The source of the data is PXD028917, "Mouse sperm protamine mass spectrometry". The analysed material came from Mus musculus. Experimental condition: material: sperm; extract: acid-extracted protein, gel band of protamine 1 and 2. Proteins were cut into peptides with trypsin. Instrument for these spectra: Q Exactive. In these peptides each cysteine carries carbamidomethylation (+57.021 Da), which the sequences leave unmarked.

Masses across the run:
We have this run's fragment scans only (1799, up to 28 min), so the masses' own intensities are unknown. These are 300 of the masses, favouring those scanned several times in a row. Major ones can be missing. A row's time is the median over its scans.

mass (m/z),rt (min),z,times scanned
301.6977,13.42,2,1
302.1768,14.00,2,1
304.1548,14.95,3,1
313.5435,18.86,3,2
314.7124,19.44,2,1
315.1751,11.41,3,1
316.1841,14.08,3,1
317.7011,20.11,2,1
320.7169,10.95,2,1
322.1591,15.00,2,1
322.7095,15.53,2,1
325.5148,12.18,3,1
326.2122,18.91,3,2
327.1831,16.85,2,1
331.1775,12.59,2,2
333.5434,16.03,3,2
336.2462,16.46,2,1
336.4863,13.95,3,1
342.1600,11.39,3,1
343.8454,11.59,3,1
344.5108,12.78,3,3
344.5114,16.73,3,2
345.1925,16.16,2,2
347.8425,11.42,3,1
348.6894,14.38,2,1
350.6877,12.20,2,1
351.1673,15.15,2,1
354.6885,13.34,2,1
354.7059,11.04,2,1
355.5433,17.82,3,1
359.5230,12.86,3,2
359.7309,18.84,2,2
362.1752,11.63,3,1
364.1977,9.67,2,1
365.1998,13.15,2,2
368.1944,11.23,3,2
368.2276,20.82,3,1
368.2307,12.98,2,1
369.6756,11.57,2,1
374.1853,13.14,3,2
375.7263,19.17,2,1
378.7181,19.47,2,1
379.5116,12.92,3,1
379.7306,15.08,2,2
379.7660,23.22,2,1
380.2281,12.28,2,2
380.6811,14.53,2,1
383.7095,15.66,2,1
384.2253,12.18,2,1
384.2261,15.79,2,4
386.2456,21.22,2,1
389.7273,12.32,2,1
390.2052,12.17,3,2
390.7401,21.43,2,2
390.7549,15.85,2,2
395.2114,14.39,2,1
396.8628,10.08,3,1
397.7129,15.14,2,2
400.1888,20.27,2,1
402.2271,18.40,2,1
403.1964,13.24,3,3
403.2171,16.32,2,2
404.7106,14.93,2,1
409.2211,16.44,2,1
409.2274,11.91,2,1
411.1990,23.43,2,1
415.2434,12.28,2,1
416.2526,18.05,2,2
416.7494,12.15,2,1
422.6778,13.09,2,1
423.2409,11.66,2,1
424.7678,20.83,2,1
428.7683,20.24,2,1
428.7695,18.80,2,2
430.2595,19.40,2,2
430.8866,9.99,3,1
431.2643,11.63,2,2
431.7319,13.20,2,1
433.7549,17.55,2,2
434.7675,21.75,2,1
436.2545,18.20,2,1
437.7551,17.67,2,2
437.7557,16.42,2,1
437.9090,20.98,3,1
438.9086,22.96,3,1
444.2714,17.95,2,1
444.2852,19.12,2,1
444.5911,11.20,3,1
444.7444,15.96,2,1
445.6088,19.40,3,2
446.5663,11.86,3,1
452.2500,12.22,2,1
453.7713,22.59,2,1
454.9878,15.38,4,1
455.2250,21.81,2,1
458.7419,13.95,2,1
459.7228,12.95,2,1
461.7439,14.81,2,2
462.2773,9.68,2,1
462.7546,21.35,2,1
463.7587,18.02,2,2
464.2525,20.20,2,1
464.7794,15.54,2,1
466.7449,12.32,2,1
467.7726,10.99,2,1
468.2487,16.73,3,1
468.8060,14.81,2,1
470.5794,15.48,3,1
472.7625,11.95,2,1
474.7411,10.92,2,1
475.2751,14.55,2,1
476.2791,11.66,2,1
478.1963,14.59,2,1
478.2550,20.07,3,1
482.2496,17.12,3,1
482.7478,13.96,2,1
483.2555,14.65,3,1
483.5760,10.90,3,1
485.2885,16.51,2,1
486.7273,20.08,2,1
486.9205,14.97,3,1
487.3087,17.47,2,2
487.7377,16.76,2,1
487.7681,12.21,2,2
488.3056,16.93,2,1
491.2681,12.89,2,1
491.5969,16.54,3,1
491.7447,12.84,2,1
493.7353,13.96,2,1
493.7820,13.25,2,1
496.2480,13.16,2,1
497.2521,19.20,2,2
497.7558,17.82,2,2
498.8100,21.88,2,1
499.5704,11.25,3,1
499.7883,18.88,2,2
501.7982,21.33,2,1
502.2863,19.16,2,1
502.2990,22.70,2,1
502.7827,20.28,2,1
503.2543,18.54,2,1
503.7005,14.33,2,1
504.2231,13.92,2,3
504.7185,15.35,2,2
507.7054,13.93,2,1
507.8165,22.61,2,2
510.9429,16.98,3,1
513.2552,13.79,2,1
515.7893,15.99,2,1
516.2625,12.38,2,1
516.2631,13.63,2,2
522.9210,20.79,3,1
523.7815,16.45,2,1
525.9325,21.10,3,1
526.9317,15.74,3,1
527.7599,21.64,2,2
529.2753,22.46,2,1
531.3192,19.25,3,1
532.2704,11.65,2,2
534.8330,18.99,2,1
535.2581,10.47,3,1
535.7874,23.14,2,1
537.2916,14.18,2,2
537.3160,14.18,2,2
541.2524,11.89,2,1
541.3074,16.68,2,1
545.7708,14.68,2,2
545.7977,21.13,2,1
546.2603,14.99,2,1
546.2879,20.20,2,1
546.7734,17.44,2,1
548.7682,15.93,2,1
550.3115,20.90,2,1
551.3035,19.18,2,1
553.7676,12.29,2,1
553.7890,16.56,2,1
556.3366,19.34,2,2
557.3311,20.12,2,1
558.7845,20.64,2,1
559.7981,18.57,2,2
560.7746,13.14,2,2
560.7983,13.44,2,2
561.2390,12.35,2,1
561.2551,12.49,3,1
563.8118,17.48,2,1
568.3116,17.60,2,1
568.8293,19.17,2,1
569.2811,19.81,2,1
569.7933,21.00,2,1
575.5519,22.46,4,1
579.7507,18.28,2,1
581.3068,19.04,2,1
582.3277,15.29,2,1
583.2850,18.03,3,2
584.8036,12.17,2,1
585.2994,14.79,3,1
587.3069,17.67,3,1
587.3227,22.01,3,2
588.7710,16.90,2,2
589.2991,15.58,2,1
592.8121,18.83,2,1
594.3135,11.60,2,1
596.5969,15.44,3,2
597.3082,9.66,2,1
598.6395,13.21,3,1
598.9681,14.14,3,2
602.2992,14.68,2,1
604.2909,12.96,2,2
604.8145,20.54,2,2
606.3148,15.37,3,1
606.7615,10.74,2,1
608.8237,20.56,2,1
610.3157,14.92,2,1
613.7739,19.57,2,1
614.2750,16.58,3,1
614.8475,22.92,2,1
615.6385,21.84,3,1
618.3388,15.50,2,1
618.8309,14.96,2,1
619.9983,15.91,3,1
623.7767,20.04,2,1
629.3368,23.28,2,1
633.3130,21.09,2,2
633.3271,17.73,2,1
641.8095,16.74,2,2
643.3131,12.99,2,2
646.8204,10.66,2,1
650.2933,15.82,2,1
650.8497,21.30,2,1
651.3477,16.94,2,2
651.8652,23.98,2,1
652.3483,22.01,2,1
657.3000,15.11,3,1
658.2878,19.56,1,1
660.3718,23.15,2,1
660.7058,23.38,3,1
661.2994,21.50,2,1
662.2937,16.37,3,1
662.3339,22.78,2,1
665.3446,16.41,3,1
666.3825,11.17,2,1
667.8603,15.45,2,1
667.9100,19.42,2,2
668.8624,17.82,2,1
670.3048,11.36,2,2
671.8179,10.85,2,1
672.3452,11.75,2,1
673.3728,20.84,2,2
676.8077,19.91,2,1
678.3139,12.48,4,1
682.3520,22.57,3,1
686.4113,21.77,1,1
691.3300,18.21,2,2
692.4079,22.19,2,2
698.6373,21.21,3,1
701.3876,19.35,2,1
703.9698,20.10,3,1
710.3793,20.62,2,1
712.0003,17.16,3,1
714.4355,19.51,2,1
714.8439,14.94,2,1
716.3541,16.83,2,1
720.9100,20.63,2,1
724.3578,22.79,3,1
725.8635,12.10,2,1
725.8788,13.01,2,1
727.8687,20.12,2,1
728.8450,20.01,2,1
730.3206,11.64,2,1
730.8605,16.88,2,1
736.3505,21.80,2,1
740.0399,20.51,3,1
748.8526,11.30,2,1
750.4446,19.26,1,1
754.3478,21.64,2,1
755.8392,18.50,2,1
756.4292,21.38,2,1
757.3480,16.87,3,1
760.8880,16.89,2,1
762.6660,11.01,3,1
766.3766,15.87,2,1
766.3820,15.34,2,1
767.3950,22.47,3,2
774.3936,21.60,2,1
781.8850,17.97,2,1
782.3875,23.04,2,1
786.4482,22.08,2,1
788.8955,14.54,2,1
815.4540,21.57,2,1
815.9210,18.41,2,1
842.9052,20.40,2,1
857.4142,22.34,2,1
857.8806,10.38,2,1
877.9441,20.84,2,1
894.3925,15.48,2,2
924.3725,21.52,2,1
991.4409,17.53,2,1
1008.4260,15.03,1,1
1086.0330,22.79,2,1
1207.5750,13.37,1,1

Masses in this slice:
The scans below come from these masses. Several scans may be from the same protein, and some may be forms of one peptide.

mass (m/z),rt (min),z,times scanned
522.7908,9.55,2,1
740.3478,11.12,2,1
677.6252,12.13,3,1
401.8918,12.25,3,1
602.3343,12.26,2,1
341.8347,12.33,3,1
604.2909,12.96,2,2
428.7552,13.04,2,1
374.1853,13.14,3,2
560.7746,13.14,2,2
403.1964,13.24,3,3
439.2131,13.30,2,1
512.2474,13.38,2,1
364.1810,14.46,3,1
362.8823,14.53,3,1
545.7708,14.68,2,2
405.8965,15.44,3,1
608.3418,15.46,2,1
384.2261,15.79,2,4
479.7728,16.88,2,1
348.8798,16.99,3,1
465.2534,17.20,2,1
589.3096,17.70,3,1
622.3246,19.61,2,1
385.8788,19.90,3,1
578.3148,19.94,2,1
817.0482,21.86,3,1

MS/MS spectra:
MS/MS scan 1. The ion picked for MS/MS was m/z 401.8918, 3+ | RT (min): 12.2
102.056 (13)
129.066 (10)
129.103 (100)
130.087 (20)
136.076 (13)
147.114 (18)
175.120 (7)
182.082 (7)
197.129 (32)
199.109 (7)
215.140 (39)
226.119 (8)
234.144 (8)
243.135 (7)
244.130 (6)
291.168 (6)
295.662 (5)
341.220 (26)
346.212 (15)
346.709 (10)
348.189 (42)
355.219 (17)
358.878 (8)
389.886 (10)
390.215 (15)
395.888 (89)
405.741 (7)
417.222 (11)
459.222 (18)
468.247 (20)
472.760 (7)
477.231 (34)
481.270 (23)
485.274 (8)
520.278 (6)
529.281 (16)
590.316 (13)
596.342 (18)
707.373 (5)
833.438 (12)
Matched peaks: 102.056 is a1, 129.103 is y1-H2O, 130.087 is y1-NH3, 147.114 is y1, 215.140 is a2, 234.144 is y2, 243.135 is b2, 244.130 is KD internal, 291.168 is y3, 295.662 is y6(2+), 348.189 is y4, 355.219 is b6-H2O(2+), 358.878 is y10(3+), 395.888 is precursor-H2O(3+), 417.222 is y8(2+), 459.222 is y5-H2O, 468.247 is b4-H2O, 472.760 is y9-NH3(2+), 477.231 is y5, 481.270 is y9(2+), 520.278 is b10-H2O(2+), 529.281 is b10(2+), 590.316 is y6, 596.342 is b5-H2O, 833.438 is y8
Top candidate: EIKDKLEGGSK - 0.99
Source protein: A-kinase anchor protein 4 (Akap4, Q60662)

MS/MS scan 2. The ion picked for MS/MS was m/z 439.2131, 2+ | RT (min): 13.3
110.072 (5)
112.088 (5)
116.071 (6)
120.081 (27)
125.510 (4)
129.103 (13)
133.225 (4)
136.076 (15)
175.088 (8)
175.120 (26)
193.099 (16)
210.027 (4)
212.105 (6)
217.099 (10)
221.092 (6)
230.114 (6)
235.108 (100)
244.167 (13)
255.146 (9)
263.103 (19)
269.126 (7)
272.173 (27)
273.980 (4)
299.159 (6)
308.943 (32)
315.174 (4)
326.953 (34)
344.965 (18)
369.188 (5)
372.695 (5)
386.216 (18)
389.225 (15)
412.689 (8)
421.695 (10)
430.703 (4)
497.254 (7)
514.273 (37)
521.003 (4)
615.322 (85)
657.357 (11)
Matched peaks: 112.088 is imm R-NH3, 120.081 is imm F, 175.120 is y1, 212.105 is NP internal, 230.114 is TQ internal, 235.108 is a2, 255.146 is y2-NH3, 263.103 is b2, 272.173 is y2, 299.159 is y5-H2O(2+), 369.188 is y3-NH3, 372.695 is y6-H2O(2+), 386.216 is y3, 430.703 is precursor-NH3(2+), 497.254 is y4-NH3, 514.273 is y4, 615.322 is y5
Top candidate: DFTQNPR - 0.99
Source protein: Ropporin-1 (Ropn1, Q9ESG2)

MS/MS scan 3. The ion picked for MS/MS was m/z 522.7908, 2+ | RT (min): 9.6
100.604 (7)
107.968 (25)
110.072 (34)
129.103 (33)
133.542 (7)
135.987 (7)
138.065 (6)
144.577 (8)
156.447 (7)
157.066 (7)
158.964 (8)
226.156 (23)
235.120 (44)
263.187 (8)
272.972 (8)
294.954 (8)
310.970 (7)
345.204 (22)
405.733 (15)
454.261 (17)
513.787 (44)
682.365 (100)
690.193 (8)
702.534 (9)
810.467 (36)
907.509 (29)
Matched peaks: 110.072 is imm H, 226.156 is PK internal, 235.120 is b2, 345.204 is b3-H2O, 405.733 is y7(2+), 454.261 is y8(2+), 513.787 is precursor-H2O(2+), 682.365 is y6, 810.467 is y7, 907.509 is y8
Top candidate: HPKPSVHSR - 0.70
Source protein: Nuclear transition protein 2 (Tnp2, P11378), if the peptide is right

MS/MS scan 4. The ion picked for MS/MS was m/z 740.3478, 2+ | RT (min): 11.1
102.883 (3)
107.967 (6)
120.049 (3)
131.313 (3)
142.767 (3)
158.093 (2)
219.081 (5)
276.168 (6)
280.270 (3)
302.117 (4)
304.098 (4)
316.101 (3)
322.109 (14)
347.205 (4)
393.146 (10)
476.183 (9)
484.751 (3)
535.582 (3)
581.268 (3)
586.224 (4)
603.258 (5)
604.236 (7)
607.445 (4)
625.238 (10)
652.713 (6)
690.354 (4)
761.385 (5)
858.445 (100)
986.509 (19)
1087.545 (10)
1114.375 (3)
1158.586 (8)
Matched peaks: 158.093 is y1-NH3, 219.081 is M(ox)A internal, 276.168 is y2, 304.098 is b3-H2O, 322.109 is b3, 347.205 is y3, 393.146 is b4, 476.183 is b5-H2O, 484.751 is y9-H2O(2+), 604.236 is b6-H2O, 690.354 is y6, 761.385 is y7, 858.445 is y8, 986.509 is y9, 1087.545 is y10, 1158.586 is y11
Top candidate: SSM(ox)ATQPANTQATR - 0.99
Source protein: Sperm equatorial segment protein 1 (Spesp1, Q9D5A0)

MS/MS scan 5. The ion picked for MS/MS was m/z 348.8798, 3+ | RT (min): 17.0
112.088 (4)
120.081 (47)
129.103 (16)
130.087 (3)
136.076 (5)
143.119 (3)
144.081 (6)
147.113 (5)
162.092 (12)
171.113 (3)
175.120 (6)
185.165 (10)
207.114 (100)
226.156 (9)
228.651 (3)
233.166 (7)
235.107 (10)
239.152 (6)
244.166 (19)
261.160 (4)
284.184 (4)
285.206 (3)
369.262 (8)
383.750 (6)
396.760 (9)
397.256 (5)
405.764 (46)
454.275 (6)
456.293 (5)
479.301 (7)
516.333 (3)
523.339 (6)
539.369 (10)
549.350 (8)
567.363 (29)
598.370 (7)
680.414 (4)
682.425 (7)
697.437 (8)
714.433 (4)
Matched peaks: 112.088 is imm R-NH3, 120.081 is imm F, 129.103 is y1-H2O, 130.087 is y1-NH3, 147.113 is y1, 207.114 is a2, 226.156 is y2-H2O, 233.166 is FL-CO internal, 235.107 is b2, 244.166 is y2, 261.160 is FL internal, 369.262 is LVR internal, 396.760 is y7-H2O(2+), 397.256 is y7-NH3(2+), 405.764 is y7(2+), 454.275 is VRPT internal, 479.301 is y8(2+), 516.333 is FLVR internal, 598.370 is y5, 680.414 is y6-NH3, 697.437 is y6
Top candidate: SFLVRPTPK - 0.99
Source protein: Golgi-associated RAB2B interactor protein 3 (Garin3, Q5STT6)

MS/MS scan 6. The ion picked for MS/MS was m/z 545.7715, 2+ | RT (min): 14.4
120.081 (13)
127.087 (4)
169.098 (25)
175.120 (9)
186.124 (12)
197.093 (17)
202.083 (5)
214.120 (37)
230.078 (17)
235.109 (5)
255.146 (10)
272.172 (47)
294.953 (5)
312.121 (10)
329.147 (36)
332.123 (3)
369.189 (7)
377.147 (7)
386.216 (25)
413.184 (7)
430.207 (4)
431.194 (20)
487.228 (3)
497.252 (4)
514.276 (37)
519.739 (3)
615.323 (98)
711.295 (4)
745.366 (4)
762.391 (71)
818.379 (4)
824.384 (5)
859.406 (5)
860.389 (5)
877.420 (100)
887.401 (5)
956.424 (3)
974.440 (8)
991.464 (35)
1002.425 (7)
Against scan 2, this peptide measures about 213.12 Da heavier. The peaks in common include scan 2's y1, y2, y3, y4 and y5.
Matched peaks: 120.081 is imm F, 175.120 is y1, 186.124 is a2, 197.093 is b2-NH3, 202.083 is ND-CO internal, 214.120 is b2, 230.078 is ND internal, 255.146 is y2-NH3, 272.172 is y2, 312.121 is b3-NH3, 329.147 is b3, 369.189 is y3-NH3, 377.147 is NDF internal, 386.216 is y3, 430.207 is y7-H2O(2+), 487.228 is y8-H2O(2+), 497.252 is y4-NH3, 514.276 is y4, 615.323 is y5, 745.366 is y6-NH3, 762.391 is y6, 859.406 is y7-H2O, 860.389 is y7-NH3, 877.420 is y7, 974.440 is y8-NH3, 991.464 is y8
Top candidate: VNDFTQNPR - 0.99
Source protein: Ropporin-1 (Ropn1, Q9ESG2)

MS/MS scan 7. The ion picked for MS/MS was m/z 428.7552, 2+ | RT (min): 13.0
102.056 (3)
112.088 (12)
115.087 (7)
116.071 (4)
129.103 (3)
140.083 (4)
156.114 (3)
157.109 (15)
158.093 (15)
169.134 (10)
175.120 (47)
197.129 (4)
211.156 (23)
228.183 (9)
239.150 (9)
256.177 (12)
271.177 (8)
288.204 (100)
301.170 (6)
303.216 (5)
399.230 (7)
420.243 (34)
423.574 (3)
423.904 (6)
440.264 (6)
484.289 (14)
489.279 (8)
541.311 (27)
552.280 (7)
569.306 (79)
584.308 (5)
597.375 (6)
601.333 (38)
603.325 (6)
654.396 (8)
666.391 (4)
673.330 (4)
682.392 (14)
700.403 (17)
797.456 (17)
Matched peaks: 102.056 is imm E, 112.088 is imm R-NH3, 157.109 is y1-H2O, 158.093 is y1-NH3, 169.134 is VP-CO internal, 175.120 is y1, 197.129 is VP internal, 228.183 is a2, 239.150 is b2-NH3, 256.177 is b2, 271.177 is y2-NH3, 288.204 is y2, 301.170 is y5(2+), 420.243 is precursor-NH3(2+), 440.264 is b4, 541.311 is a5, 552.280 is b5-NH3, 569.306 is b5, 584.308 is y5-NH3, 601.333 is y5, 654.396 is a6, 682.392 is b6, 700.403 is y6
Top candidate: RVPSELR - 0.95
Source protein: Sperm equatorial segment protein 1 (Spesp1, Q9D5A0)

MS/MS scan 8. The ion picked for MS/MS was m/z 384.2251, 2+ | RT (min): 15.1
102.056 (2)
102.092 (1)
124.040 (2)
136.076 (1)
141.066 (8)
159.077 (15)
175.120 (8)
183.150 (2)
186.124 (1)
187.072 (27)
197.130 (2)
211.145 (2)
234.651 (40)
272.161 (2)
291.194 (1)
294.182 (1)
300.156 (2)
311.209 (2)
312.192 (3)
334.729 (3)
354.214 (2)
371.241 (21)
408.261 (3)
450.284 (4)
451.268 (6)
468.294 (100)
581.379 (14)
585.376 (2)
Matched peaks: 102.056 is imm E, 159.077 is a2, 175.120 is y1, 183.150 is IP-CO internal, 187.072 is b2, 197.130 is PV internal, 211.145 is IP internal, 234.651 is y4(2+), 272.161 is a3, 291.194 is y5(2+), 294.182 is PPV internal, 300.156 is b3, 354.214 is y3-NH3, 371.241 is y3, 450.284 is y4-H2O, 451.268 is y4-NH3, 468.294 is y4, 581.379 is y5
Top candidate: GEIPPVR - 0.90
Source protein: Ropporin-1 (Ropn1, Q9ESG2)

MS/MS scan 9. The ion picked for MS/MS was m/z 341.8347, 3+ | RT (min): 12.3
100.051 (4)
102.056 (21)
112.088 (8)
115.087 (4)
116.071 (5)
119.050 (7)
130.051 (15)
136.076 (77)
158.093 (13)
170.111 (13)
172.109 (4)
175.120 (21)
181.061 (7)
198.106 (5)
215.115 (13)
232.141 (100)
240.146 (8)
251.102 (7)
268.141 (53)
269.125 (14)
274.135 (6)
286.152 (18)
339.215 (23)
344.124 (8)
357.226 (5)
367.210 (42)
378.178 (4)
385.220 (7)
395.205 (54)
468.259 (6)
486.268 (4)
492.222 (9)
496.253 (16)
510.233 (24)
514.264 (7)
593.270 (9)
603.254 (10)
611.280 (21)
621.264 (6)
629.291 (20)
Matched peaks: 102.056 is a1, 112.088 is imm R-NH3, 136.076 is imm Y, 158.093 is y1-NH3, 175.120 is y1, 198.106 is y3(2+), 215.115 is y2-NH3, 232.141 is y2, 268.141 is b2-H2O, 269.125 is b2-NH3, 286.152 is b2, 357.226 is a3, 367.210 is b3-H2O, 378.178 is y3-NH3, 385.220 is b3, 395.205 is y3, 486.268 is a4, 492.222 is y4-H2O, 496.253 is b4-H2O, 510.233 is y4, 514.264 is b4, 611.280 is b5-H2O, 621.264 is y5-H2O, 629.291 is b5
Top candidate: ERVEDYGR - 0.99
Source protein: Protamine-2 (Prm2, P07978)

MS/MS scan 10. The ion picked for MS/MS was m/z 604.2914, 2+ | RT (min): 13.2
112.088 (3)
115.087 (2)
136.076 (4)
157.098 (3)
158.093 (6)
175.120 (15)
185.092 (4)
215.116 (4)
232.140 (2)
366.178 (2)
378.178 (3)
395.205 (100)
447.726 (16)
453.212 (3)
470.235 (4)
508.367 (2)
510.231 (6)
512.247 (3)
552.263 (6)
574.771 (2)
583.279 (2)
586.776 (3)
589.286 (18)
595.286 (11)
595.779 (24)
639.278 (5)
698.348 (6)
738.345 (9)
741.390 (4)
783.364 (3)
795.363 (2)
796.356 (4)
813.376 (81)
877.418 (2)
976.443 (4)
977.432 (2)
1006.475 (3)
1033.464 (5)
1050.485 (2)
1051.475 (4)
Relative to scan 9, the neutral mass is about 184.09 Da heavier. Shared peaks include that scan's y1, y2, y3 and y4. Moved by the same mass: that scan's b2 to 470.235 (b4 here), b4 to 698.348 (b6 here), b5 to 813.376 (b7 here).
Matched peaks: 112.088 is imm R-NH3, 136.076 is imm Y, 157.098 is a2, 158.093 is y1-NH3, 175.120 is y1, 185.092 is b2, 215.116 is y2-NH3, 232.140 is y2, 378.178 is y3-NH3, 395.205 is y3, 447.726 is y7(2+), 453.212 is b4-NH3, 470.235 is b4, 510.231 is y4, 512.247 is y8(2+), 552.263 is y9-NH3(2+), 595.286 is precursor-H2O(2+), 595.779 is precursor-NH3(2+), 639.278 is y5, 698.348 is b6, 738.345 is y6, 795.363 is b7-H2O, 796.356 is b7-NH3, 813.376 is b7, 877.418 is y7-NH3, 976.443 is b8, 1033.464 is b9
Top candidate: SPERVEDYGR - 0.99
Source protein: Protamine-2 (Prm2, P07978)

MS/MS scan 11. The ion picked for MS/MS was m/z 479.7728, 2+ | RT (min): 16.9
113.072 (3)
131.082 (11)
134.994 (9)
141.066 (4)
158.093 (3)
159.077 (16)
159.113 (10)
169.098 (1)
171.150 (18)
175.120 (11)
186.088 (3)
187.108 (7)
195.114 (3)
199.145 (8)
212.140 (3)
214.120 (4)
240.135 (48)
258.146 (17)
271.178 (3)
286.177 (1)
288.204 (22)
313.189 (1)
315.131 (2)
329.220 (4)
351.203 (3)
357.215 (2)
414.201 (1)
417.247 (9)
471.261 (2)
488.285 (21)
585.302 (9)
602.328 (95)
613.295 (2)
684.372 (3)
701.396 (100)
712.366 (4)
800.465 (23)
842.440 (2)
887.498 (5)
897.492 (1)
Matched peaks: 131.082 is a2, 141.066 is b2-H2O, 158.093 is y1-NH3, 159.077 is b2, 159.113 is SV-CO internal, 169.098 is SV-H2O internal, 171.150 is VV-CO internal, 175.120 is y1, 186.088 is NA internal, 187.108 is SV internal, 199.145 is VV internal, 214.120 is VN internal, 240.135 is b3-H2O, 258.146 is b3, 271.178 is y2-NH3, 286.177 is SVV internal, 288.204 is y2, 313.189 is VVN internal, 315.131 is NAE internal, 329.220 is a4, 351.203 is y6(2+), 357.215 is b4, 414.201 is VNAE internal, 417.247 is y3, 471.261 is b5, 488.285 is y4, 585.302 is y5-NH3, 602.328 is y5, 684.372 is y6-NH3, 701.396 is y6, 800.465 is y7, 887.498 is y8
Top candidate: ASVVNAELR - 0.99
Source protein: Sperm equatorial segment protein 1 (Spesp1, Q9D5A0)

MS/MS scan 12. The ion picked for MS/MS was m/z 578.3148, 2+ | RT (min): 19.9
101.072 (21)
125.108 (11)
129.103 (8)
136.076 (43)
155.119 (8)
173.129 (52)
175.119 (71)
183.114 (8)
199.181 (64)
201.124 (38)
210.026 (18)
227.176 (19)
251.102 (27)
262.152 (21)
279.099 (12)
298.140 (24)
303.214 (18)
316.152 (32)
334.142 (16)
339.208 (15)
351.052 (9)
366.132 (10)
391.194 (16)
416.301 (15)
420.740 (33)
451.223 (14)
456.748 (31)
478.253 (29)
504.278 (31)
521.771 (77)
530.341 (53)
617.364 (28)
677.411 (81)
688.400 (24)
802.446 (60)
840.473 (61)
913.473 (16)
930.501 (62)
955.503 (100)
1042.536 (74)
Matched peaks: 136.076 is imm Y, 173.129 is a2, 175.119 is y1, 183.114 is b2-H2O, 201.124 is b2, 251.102 is DY-CO internal, 279.099 is DY internal, 298.140 is b3-H2O, 303.214 is y2, 316.152 is b3, 339.208 is y5(2+), 366.132 is SDY internal, 416.301 is y3, 420.740 is y6(2+), 478.253 is y7(2+), 521.771 is y8(2+), 530.341 is y4, 677.411 is y5, 840.473 is y6, 955.503 is y7, 1042.536 is y8
Top candidate: LSDYFNIKR - 0.99
Source protein: Sperm equatorial segment protein 1 (Spesp1, Q9D5A0)

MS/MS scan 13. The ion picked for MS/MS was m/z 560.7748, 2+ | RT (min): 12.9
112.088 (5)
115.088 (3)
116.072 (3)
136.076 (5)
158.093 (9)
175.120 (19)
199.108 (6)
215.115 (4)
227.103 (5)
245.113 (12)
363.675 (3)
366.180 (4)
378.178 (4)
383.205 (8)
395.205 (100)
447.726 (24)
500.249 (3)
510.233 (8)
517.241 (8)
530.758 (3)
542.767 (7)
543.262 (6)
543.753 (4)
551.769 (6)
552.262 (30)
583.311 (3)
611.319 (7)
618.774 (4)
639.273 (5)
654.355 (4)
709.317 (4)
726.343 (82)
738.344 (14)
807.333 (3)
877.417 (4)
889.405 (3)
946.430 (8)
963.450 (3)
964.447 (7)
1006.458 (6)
Compared with scan 10, this peptide measures about 87.03 Da lighter. Recurring here: that scan's y1, y3, y4, y5, y6 and y7(2+). Moved by the same mass: scan 10's b4 to 383.205 (b3 here), b6 to 611.319 (b5 here), b7 to 726.343 (b6 here), b8 to 889.405 (b7 here), b9 to 946.430 (b8 here).
Matched peaks: 112.088 is imm R-NH3, 136.076 is imm Y, 158.093 is y1-NH3, 175.120 is y1, 199.108 is a2, 215.115 is y2-NH3, 227.103 is b2, 363.675 is b6(2+), 366.180 is b3-NH3, 378.178 is y3-NH3, 383.205 is b3, 395.205 is y3, 447.726 is y7(2+), 500.249 is RVED internal, 510.233 is y4, 551.769 is precursor-H2O(2+), 552.262 is precursor-NH3(2+), 611.319 is b5, 639.273 is y5, 709.317 is b6-NH3, 726.343 is b6, 738.344 is y6, 877.417 is y7-NH3, 889.405 is b7, 946.430 is b8, 1006.458 is y8-NH3
Top candidate: PERVEDYGR - 0.99
Source protein: Protamine-2 (Prm2, P07978)

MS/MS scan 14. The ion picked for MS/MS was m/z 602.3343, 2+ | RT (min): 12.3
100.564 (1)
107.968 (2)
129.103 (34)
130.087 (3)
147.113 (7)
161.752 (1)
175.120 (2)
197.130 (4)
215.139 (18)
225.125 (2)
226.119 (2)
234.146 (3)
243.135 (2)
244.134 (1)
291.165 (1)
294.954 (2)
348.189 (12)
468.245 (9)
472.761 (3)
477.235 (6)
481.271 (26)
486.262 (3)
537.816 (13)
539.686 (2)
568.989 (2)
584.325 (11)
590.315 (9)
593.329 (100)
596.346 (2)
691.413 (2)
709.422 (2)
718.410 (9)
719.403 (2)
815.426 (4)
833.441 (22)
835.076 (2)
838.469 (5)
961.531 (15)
Same neutral mass as scan 1, in a different charge state and at about the same time. The peaks in common include that scan's y1, y2, y3, y4, y5, y6, y8 and y9(2+).
Matched peaks: 129.103 is y1-H2O, 130.087 is y1-NH3, 147.113 is y1, 215.139 is a2, 225.125 is b2-H2O, 234.146 is y2, 243.135 is b2, 291.165 is y3, 348.189 is y4, 468.245 is b4-H2O, 472.761 is y9-NH3(2+), 477.235 is y5, 481.271 is y9(2+), 486.262 is b4, 537.816 is y10(2+), 590.315 is y6, 593.329 is precursor-H2O(2+), 596.346 is b5-H2O, 709.422 is b6-H2O, 718.410 is y7, 815.426 is y8-H2O, 833.441 is y8, 838.469 is b7-H2O, 961.531 is y9
Top candidate: EIKDKLEGGSK - 0.99
Source protein: A-kinase anchor protein 4 (Akap4, Q60662)

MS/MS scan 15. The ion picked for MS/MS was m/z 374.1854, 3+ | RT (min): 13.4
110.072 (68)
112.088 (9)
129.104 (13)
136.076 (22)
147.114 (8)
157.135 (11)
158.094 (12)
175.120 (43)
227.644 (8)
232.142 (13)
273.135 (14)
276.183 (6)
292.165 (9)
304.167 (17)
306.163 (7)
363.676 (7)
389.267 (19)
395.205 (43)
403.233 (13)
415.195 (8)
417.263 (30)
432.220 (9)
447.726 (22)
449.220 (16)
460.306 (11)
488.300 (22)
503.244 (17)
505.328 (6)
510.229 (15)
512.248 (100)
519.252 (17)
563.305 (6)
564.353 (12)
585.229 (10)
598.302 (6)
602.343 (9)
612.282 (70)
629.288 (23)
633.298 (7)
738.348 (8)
Same neutral mass as scan 13, in a different charge state. The peaks in common include scan 13's b6(2+), y1, y3, y4, y6 and y7(2+).
Matched peaks: 112.088 is imm R-NH3, 136.076 is imm Y, 158.094 is y1-NH3, 175.120 is y1, 232.142 is y2, 306.163 is b5(2+), 363.676 is b6(2+), 395.205 is y3, 447.726 is y7(2+), 503.244 is y8-H2O(2+), 510.229 is y4, 512.248 is y8(2+), 738.348 is y6
Top candidate: PERVEDYGR - 0.99
Source protein: Protamine-2 (Prm2, P07978)

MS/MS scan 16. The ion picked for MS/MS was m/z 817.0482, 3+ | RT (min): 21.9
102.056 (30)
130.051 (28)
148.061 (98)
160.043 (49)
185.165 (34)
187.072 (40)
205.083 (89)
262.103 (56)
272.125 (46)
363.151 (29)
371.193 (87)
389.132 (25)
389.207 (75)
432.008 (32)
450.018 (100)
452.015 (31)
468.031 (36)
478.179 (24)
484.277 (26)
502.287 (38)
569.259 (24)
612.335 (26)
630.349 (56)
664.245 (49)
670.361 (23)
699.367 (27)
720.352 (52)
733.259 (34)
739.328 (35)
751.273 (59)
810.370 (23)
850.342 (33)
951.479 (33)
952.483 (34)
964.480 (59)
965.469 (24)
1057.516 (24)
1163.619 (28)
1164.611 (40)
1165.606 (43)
Matched peaks: 102.056 is imm E, 130.051 is y1-H2O, 148.061 is y1, 187.072 is y2-H2O, 205.083 is y2, 262.103 is y3, 272.125 is b3-H2O, 363.151 is y4, 371.193 is b4-H2O, 389.132 is SGED internal, 389.207 is b4, 478.179 is y5, 484.277 is b5-H2O, 502.287 is b5, 569.259 is PGGEVE internal, 612.335 is b6-H2O, 630.349 is b6, 664.245 is y7, 699.367 is b7-H2O, 733.259 is y8-H2O, 751.273 is y8, 850.342 is y9, 1057.516 is b11
Top candidate: STTVLQSPGGEVETAAAVSGEDTGGE - 0.90
Source protein: Transmembrane protein 190 (Tmem190, Q9D2E9)

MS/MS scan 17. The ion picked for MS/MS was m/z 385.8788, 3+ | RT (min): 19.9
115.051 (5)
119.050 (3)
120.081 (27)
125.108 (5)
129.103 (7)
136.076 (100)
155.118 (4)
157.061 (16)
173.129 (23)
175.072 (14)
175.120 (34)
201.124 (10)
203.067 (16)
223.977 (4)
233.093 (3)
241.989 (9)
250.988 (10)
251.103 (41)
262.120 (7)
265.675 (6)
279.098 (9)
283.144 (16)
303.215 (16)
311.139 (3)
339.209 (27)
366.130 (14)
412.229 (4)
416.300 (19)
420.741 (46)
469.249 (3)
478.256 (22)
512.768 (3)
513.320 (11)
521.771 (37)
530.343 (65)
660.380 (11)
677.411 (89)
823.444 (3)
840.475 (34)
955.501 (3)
The same neutral mass as scan 12, at another charge and at about the same time. The peaks in common include that scan's y4, y5, y5(2+), y6, y6(2+), y7, y7(2+) and y8(2+).
Matched peaks: 120.081 is imm F, 136.076 is imm Y, 173.129 is a2, 175.072 is SD-CO internal, 175.120 is y1, 201.124 is b2, 203.067 is SD internal, 251.103 is DY-CO internal, 262.120 is FN internal, 265.675 is y4(2+), 279.098 is DY internal, 283.144 is YF-CO internal, 303.215 is y2, 311.139 is YF internal, 339.209 is y5(2+), 366.130 is SDY internal, 412.229 is y6-NH3(2+), 416.300 is y3, 420.741 is y6(2+), 469.249 is y7-H2O(2+), 478.256 is y7(2+), 512.768 is y8-H2O(2+), 513.320 is y4-NH3, 521.771 is y8(2+), 530.343 is y4, 660.380 is y5-NH3, 677.411 is y5, 823.444 is y6-NH3, 840.475 is y6, 955.501 is y7
Top candidate: LSDYFNIKR - 0.99
Source protein: Sperm equatorial segment protein 1 (Spesp1, Q9D5A0)

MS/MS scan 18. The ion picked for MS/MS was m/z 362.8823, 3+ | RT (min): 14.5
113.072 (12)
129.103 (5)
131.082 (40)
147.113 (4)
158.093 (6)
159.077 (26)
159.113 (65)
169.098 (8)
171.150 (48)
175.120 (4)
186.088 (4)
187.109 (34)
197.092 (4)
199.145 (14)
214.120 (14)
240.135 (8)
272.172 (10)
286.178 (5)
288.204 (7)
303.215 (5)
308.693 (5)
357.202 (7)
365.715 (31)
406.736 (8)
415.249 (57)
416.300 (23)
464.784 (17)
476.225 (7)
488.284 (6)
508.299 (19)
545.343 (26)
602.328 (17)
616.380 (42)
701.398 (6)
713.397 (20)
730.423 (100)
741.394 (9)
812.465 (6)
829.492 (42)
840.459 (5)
Relative to scan 11, this peptide measures about 128.09 Da heavier. Shared peaks include scan 11's b2. Moved by the same mass: scan 11's y1 to 303.215 (y2 here), y2 to 416.300 (y3 here), y3 to 545.343 (y4 here), y4 to 616.380 (y5 here), y5 to 730.423 (y6 here).
Matched peaks: 129.103 is y1-H2O, 131.082 is a2, 147.113 is y1, 158.093 is NA-CO internal, 159.077 is b2, 159.113 is SV-CO internal, 169.098 is SV-H2O internal, 171.150 is VV-CO internal, 186.088 is NA internal, 187.109 is SV internal, 199.145 is VV internal, 214.120 is VN internal, 240.135 is b3-H2O, 286.178 is SVV internal, 303.215 is y2, 308.693 is y5(2+), 357.202 is precursor-NH3(3+), 365.715 is y6(2+), 406.736 is y7-NH3(2+), 415.249 is y7(2+), 416.300 is y3, 464.784 is y8(2+), 508.299 is y9(2+), 545.343 is y4, 616.380 is y5, 713.397 is y6-NH3, 730.423 is y6, 812.465 is y7-NH3, 829.492 is y7
Top candidate: ASVVNAELRK - 0.99
Source protein: Sperm equatorial segment protein 1 (Spesp1, Q9D5A0)

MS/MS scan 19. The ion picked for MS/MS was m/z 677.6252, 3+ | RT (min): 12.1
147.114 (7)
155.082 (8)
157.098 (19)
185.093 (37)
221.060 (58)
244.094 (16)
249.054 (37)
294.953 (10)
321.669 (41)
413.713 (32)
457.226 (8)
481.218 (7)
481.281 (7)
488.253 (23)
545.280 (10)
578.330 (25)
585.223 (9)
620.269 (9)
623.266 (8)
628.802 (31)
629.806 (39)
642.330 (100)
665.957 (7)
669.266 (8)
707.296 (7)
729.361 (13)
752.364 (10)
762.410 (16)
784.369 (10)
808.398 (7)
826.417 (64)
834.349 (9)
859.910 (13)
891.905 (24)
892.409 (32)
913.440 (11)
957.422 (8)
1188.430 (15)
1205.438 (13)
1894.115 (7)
Matched peaks: 147.114 is y1, 155.082 is PG internal, 157.098 is SP-CO internal, 185.093 is SP internal, 321.669 is y6(2+), 413.713 is y8(2+), 457.226 is y9(2+), 481.281 is y5-CH4SO, 488.253 is y4, 545.280 is y5, 578.330 is y6-CH4SO, 642.330 is y6, 729.361 is y7, 752.364 is y17-CH4SO(2+), 784.369 is y17(2+), 808.398 is y8-H2O, 826.417 is y8, 892.409 is y19(2+), 913.440 is y9, 1188.430 is b13-NH3, 1205.438 is b13
Top candidate: SCSQ(deam)AGHAGSSSSPSPGPPM(ox)K - 0.25
Source protein: Nuclear transition protein 2 (Tnp2, P11378), if the peptide is right

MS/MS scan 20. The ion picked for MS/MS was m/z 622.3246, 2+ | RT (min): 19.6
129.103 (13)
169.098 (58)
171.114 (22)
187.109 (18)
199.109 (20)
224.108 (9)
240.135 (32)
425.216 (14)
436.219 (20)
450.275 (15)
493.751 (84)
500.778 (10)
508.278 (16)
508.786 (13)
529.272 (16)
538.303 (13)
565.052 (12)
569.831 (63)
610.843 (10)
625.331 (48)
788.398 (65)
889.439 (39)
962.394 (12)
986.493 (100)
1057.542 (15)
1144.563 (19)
Matched peaks: 169.098 is b2-H2O, 171.114 is PT-CO internal, 187.109 is b2, 199.109 is PT internal, 240.135 is b3-H2O, 425.216 is y3, 436.219 is y7-H2O(2+), 493.751 is y8(2+), 529.272 is y9(2+), 538.303 is y4, 625.331 is y5, 788.398 is y6, 889.439 is y7, 986.493 is y8, 1057.542 is y9, 1144.563 is y10
Top candidate: VSAPTYSIYSR - 0.99
Source protein: Ciliary microtubule associated protein 1B (Cimap1b, Q5M8M2)

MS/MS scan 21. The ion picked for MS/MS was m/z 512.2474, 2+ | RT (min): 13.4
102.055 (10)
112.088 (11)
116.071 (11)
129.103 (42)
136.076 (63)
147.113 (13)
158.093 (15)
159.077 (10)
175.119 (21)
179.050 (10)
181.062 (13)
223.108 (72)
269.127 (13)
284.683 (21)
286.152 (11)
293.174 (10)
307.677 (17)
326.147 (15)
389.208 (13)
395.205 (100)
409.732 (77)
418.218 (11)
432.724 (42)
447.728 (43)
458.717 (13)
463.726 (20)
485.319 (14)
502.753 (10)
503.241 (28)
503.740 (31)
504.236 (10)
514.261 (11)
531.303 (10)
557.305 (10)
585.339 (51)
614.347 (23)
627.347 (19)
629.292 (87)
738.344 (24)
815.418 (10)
The same neutral mass as scan 9, at another charge. Shared peaks include that scan's b2, b4, b5, y1 and y3.
Matched peaks: 102.055 is a1, 112.088 is imm R-NH3, 136.076 is imm Y, 158.093 is y1-NH3, 175.119 is y1, 269.127 is b2-NH3, 286.152 is b2, 395.205 is y3, 447.728 is y7(2+), 503.241 is precursor-H2O(2+), 503.740 is precursor-H2O(2+) isotope, 514.261 is b4, 629.292 is b5, 738.344 is y6
Top candidate: ERVEDYGR - 0.98
Source protein: Protamine-2 (Prm2, P07978)

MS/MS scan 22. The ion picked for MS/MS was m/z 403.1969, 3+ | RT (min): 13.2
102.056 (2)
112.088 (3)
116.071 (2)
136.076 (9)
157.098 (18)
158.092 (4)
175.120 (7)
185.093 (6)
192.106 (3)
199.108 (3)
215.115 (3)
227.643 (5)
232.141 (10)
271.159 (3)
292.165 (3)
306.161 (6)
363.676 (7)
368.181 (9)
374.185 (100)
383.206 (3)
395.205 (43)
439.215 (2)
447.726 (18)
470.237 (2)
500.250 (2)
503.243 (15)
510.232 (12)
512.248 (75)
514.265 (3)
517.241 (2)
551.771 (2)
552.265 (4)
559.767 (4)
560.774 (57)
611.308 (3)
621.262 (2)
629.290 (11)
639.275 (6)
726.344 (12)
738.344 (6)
The same neutral mass as scan 10, in a different charge state and at about the same time. Shared peaks include that scan's y1, y2, y3, y4, y5, y6, y7(2+) and y8(2+).
Matched peaks: 102.056 is imm E, 112.088 is imm R-NH3, 136.076 is imm Y, 157.098 is a2, 158.092 is y1-NH3, 175.120 is y1, 185.093 is b2, 215.115 is y2-NH3, 232.141 is y2, 374.185 is y9(3+), 383.206 is PER internal, 395.205 is y3, 439.215 is y7-NH3(2+), 447.726 is y7(2+), 470.237 is b4, 500.250 is RVED internal, 503.243 is y8-H2O(2+), 510.232 is y4, 512.248 is y8(2+), 514.265 is ERVE internal, 551.771 is y9-H2O(2+), 552.265 is y9-NH3(2+), 560.774 is y9(2+), 621.262 is y5-H2O, 639.275 is y5, 726.344 is PERVED internal, 738.344 is y6
Top candidate: SPERVEDYGR - 0.99
Source protein: Protamine-2 (Prm2, P07978)

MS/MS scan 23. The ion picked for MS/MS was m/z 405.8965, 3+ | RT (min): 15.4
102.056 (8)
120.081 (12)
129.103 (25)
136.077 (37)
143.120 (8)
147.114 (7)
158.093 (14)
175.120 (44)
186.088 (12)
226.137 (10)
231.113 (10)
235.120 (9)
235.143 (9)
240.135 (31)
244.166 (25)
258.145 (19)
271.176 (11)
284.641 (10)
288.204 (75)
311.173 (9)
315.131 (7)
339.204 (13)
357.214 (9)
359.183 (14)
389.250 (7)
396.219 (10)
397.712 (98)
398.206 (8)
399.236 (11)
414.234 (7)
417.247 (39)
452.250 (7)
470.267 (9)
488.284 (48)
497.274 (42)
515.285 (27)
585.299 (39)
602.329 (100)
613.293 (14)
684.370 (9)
Relative to scan 11, the neutral mass is about 257.14 Da heavier. The peaks in common include that scan's y1, y2, y3, y4 and y5. Moved by the same mass: scan 11's b3 to 515.285 (b5 here).
Matched peaks: 102.056 is a1, 158.093 is y1-NH3, 175.120 is y1, 186.088 is NA internal, 240.135 is b2-H2O, 258.145 is b2, 271.176 is y2-NH3, 288.204 is y2, 311.173 is b3-H2O, 315.131 is NAE internal, 357.214 is ASVV internal, 398.206 is b4-H2O, 399.236 is y3-H2O, 417.247 is y3, 488.284 is y4, 497.274 is b5-H2O, 515.285 is b5, 585.299 is y5-NH3, 602.329 is y5, 684.370 is y6-NH3
Top candidate: EKASVVNAELR - 0.99
Source protein: Sperm equatorial segment protein 1 (Spesp1, Q9D5A0)

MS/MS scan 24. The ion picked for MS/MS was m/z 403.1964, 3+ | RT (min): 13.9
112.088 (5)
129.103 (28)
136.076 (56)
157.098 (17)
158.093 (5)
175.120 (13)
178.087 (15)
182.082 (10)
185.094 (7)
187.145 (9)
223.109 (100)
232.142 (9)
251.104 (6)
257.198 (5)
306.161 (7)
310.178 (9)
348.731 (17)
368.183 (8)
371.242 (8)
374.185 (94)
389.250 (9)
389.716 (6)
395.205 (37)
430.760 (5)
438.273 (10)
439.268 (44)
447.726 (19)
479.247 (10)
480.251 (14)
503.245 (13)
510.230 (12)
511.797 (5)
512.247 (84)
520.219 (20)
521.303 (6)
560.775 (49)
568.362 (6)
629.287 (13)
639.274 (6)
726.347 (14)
Same neutral mass as scan 10, in a different charge state. Recurring here: scan 10's b2, y1, y2, y3, y4, y5, y7(2+) and y8(2+).
Matched peaks: 112.088 is imm R-NH3, 136.076 is imm Y, 157.098 is a2, 158.093 is y1-NH3, 175.120 is y1, 185.094 is b2, 232.142 is y2, 374.185 is y9(3+), 395.205 is y3, 447.726 is y7(2+), 503.245 is y8-H2O(2+), 510.230 is y4, 512.247 is y8(2+), 560.775 is y9(2+), 639.274 is y5, 726.347 is PERVED internal
Top candidate: SPERVEDYGR - 0.99
Source protein: Protamine-2 (Prm2, P07978)

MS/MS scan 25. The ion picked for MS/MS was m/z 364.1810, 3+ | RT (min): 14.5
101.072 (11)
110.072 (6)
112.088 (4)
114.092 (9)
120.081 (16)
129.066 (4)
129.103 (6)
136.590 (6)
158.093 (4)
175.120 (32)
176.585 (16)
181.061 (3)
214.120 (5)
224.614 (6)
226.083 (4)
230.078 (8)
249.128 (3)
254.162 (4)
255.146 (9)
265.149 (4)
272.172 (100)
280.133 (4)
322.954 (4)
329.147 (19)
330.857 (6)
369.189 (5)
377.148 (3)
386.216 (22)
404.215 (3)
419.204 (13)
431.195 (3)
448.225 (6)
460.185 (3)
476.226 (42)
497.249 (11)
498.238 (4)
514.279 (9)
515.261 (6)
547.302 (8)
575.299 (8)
The same neutral mass as scan 6, at another charge and at about the same time. Shared peaks include that scan's b2, b3, y1, y2, y3 and y4.
Matched peaks: 101.072 is imm Q, 112.088 is imm R-NH3, 120.081 is imm F, 136.590 is y2(2+), 158.093 is y1-NH3, 175.120 is y1, 214.120 is b2, 230.078 is ND internal, 249.128 is y4-NH3(2+), 254.162 is y2-H2O, 255.146 is y2-NH3, 272.172 is y2, 329.147 is b3, 369.189 is y3-NH3, 377.148 is NDF internal, 386.216 is y3, 497.249 is y4-NH3, 514.279 is y4
Top candidate: VNDFTQNPR - 0.98
Source protein: Ropporin-1 (Ropn1, Q9ESG2)

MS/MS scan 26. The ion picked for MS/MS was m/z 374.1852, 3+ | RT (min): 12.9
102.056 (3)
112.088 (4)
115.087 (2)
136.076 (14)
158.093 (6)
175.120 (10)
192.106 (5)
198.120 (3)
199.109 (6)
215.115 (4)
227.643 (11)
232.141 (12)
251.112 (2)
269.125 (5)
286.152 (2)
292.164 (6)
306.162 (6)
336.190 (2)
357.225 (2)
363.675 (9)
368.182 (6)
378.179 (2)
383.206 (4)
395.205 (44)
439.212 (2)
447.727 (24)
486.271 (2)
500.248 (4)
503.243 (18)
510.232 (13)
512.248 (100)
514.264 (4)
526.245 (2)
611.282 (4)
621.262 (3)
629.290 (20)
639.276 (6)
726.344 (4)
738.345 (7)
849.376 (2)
The same precursor as scan 15. Shared peaks include scan 15's b6(2+), y1, y2, y3, y4, y6, y7(2+) and y8(2+).
Matched peaks: 102.056 is imm E, 112.088 is imm R-NH3, 136.076 is imm Y, 158.093 is y1-NH3, 175.120 is y1, 192.106 is b3(2+), 199.109 is a2, 215.115 is y2-NH3, 232.141 is y2, 286.152 is ER internal, 306.162 is b5(2+), 363.675 is b6(2+), 368.182 is precursor-H2O(3+), 378.179 is y3-NH3, 383.206 is b3, 395.205 is y3, 439.212 is y7-NH3(2+), 447.727 is y7(2+), 500.248 is RVED internal, 503.243 is y8-H2O(2+), 510.232 is y4, 512.248 is y8(2+), 514.264 is ERVE internal, 621.262 is y5-H2O, 639.276 is y5, 726.344 is b6, 738.345 is y6
Top candidate: PERVEDYGR - 0.99
Source protein: Protamine-2 (Prm2, P07978)

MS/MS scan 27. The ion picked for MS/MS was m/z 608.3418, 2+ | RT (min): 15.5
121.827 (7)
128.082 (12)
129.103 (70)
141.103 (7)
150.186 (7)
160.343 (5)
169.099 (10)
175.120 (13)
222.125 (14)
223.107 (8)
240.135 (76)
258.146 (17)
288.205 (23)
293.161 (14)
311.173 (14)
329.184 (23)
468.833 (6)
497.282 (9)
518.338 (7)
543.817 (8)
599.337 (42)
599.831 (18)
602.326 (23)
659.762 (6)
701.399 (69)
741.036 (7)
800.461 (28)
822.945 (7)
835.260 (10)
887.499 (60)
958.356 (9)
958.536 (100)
Same neutral mass as scan 23, in a different charge state and at about the same time. Shared peaks include that scan's b2, y1, y2 and y5.
Matched peaks: 175.120 is y1, 240.135 is b2-H2O, 258.146 is b2, 288.205 is y2, 311.173 is b3-H2O, 329.184 is b3, 543.817 is y10(2+), 599.337 is precursor-H2O(2+), 599.831 is precursor-NH3(2+), 602.326 is y5, 701.399 is y6, 800.461 is y7, 887.499 is y8, 958.536 is y9
Top candidate: EKASVVNAELR - 0.99
Source protein: Sperm equatorial segment protein 1 (Spesp1, Q9D5A0)

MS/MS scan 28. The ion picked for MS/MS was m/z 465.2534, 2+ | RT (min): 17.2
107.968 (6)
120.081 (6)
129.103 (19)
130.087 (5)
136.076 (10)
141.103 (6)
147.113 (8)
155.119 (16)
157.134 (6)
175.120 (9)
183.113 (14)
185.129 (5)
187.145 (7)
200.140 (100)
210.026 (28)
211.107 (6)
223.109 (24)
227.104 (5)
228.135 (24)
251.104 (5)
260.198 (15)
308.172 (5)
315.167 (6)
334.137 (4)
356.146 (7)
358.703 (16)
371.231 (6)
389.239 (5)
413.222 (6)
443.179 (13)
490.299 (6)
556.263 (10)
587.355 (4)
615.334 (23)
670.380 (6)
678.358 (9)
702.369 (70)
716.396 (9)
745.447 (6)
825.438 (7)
Matched peaks: 129.103 is y1-H2O, 130.087 is y1-NH3, 147.113 is y1, 200.140 is a2, 211.107 is b2-NH3, 227.104 is PE internal, 228.135 is b2, 260.198 is y2, 308.172 is y5(2+), 315.167 is b3, 356.146 is PEE internal, 371.231 is y3-H2O, 389.239 is y3, 443.179 is SPEE internal, 615.334 is y5, 702.369 is y6
Top candidate: NISPEELK - 0.95
Source protein: Uncharacterized protein C10orf62 homolog (Q80Y39) (or a close relative)

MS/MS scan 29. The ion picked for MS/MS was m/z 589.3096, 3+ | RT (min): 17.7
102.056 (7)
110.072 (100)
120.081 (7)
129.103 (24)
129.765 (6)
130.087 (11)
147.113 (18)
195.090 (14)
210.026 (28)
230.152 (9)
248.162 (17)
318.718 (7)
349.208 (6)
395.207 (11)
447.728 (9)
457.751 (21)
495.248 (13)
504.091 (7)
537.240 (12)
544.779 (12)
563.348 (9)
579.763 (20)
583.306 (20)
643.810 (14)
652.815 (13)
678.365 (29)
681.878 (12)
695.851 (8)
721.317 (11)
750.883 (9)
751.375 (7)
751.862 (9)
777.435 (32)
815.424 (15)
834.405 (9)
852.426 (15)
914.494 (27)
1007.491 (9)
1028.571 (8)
Matched peaks: 102.056 is imm E, 110.072 is imm H, 129.103 is y1-H2O, 130.087 is y1-NH3, 147.113 is y1, 195.090 is b2, 230.152 is y2-H2O, 248.162 is y2, 349.208 is y3, 457.751 is y8(2+), 495.248 is b9(2+), 537.240 is b5, 544.779 is b10(2+), 563.348 is y5, 583.306 is precursor-H2O(3+), 643.810 is b12-H2O(2+), 652.815 is b12(2+), 678.365 is y6, 721.317 is b7-H2O, 750.883 is b14-H2O(2+), 751.375 is b14-NH3(2+), 777.435 is y7, 834.405 is b8-H2O, 852.426 is b8, 914.494 is y8
Top candidate: HGEVNTTLHVDTLTTK - 0.99
Source protein: Uncharacterized protein C10orf62 homolog (Q80Y39)

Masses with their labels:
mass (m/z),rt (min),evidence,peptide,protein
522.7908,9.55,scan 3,HPKPSVHSR (uncertain),"Tnp2, if the peptide is right"
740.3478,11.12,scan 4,SSM(ox)ATQPANTQATR,Spesp1
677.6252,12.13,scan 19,SCSQ(deam)AGHAGSSSSPSPGPPM(ox)K (only a guess),"Tnp2, if the peptide is right"
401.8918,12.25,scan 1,EIKDKLEGGSK,Akap4
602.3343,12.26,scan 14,EIKDKLEGGSK,Akap4
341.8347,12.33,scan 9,ERVEDYGR,Prm2
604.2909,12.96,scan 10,SPERVEDYGR,Prm2
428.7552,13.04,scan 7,RVPSELR,Spesp1
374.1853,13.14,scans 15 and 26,PERVEDYGR,Prm2
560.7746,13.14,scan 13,PERVEDYGR,Prm2
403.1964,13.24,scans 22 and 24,SPERVEDYGR,Prm2
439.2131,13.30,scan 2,DFTQNPR,Ropn1
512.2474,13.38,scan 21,ERVEDYGR,Prm2
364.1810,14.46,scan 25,VNDFTQNPR,Ropn1
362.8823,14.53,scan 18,ASVVNAELRK,Spesp1
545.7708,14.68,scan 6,VNDFTQNPR,Ropn1
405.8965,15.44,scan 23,EKASVVNAELR,Spesp1
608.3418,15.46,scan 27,EKASVVNAELR,Spesp1
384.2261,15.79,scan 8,GEIPPVR,Ropn1
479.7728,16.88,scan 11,ASVVNAELR,Spesp1
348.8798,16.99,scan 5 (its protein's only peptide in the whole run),SFLVRPTPK,Garin3 (rests on one peptide)
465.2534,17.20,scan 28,NISPEELK,Uncharacterized protein C10orf62 homolog (Q80Y39) (or a close relative)
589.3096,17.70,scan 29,HGEVNTTLHVDTLTTK,Uncharacterized protein C10orf62 homolog (Q80Y39)
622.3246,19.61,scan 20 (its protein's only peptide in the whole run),VSAPTYSIYSR,Cimap1b (rests on one peptide)
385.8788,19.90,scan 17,LSDYFNIKR,Spesp1
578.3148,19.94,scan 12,LSDYFNIKR,Spesp1
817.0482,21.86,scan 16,STTVLQSPGGEVETAAAVSGEDTGGE,Tmem190

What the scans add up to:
- Scans 2, 6, 8 and 25: 3 peptides of Ropporin-1 (Ropn1, Q9ESG2). These scans cover residues 47-53 and 200-208 of its 212 residues.
- Scans 4, 7, 11, 12, 17, 18, 23 and 27: 6 peptides of Sperm equatorial segment protein 1 (Spesp1, Q9D5A0). These scans cover residues 198-211 and 343-369 of its 399 residues.
- Scans 9, 10, 13, 15, 21, 22, 24 and 26: 3 peptides of Protamine-2 (Prm2, P07978). These scans cover residues 33-42 of its 107 residues.
- Scans 28 and 29: 2 peptides of Uncharacterized protein C10orf62 homolog (Q80Y39). These scans cover residues 60-75 and 156-163 of its 304 residues. 1 of the peptides could also come from a close relative.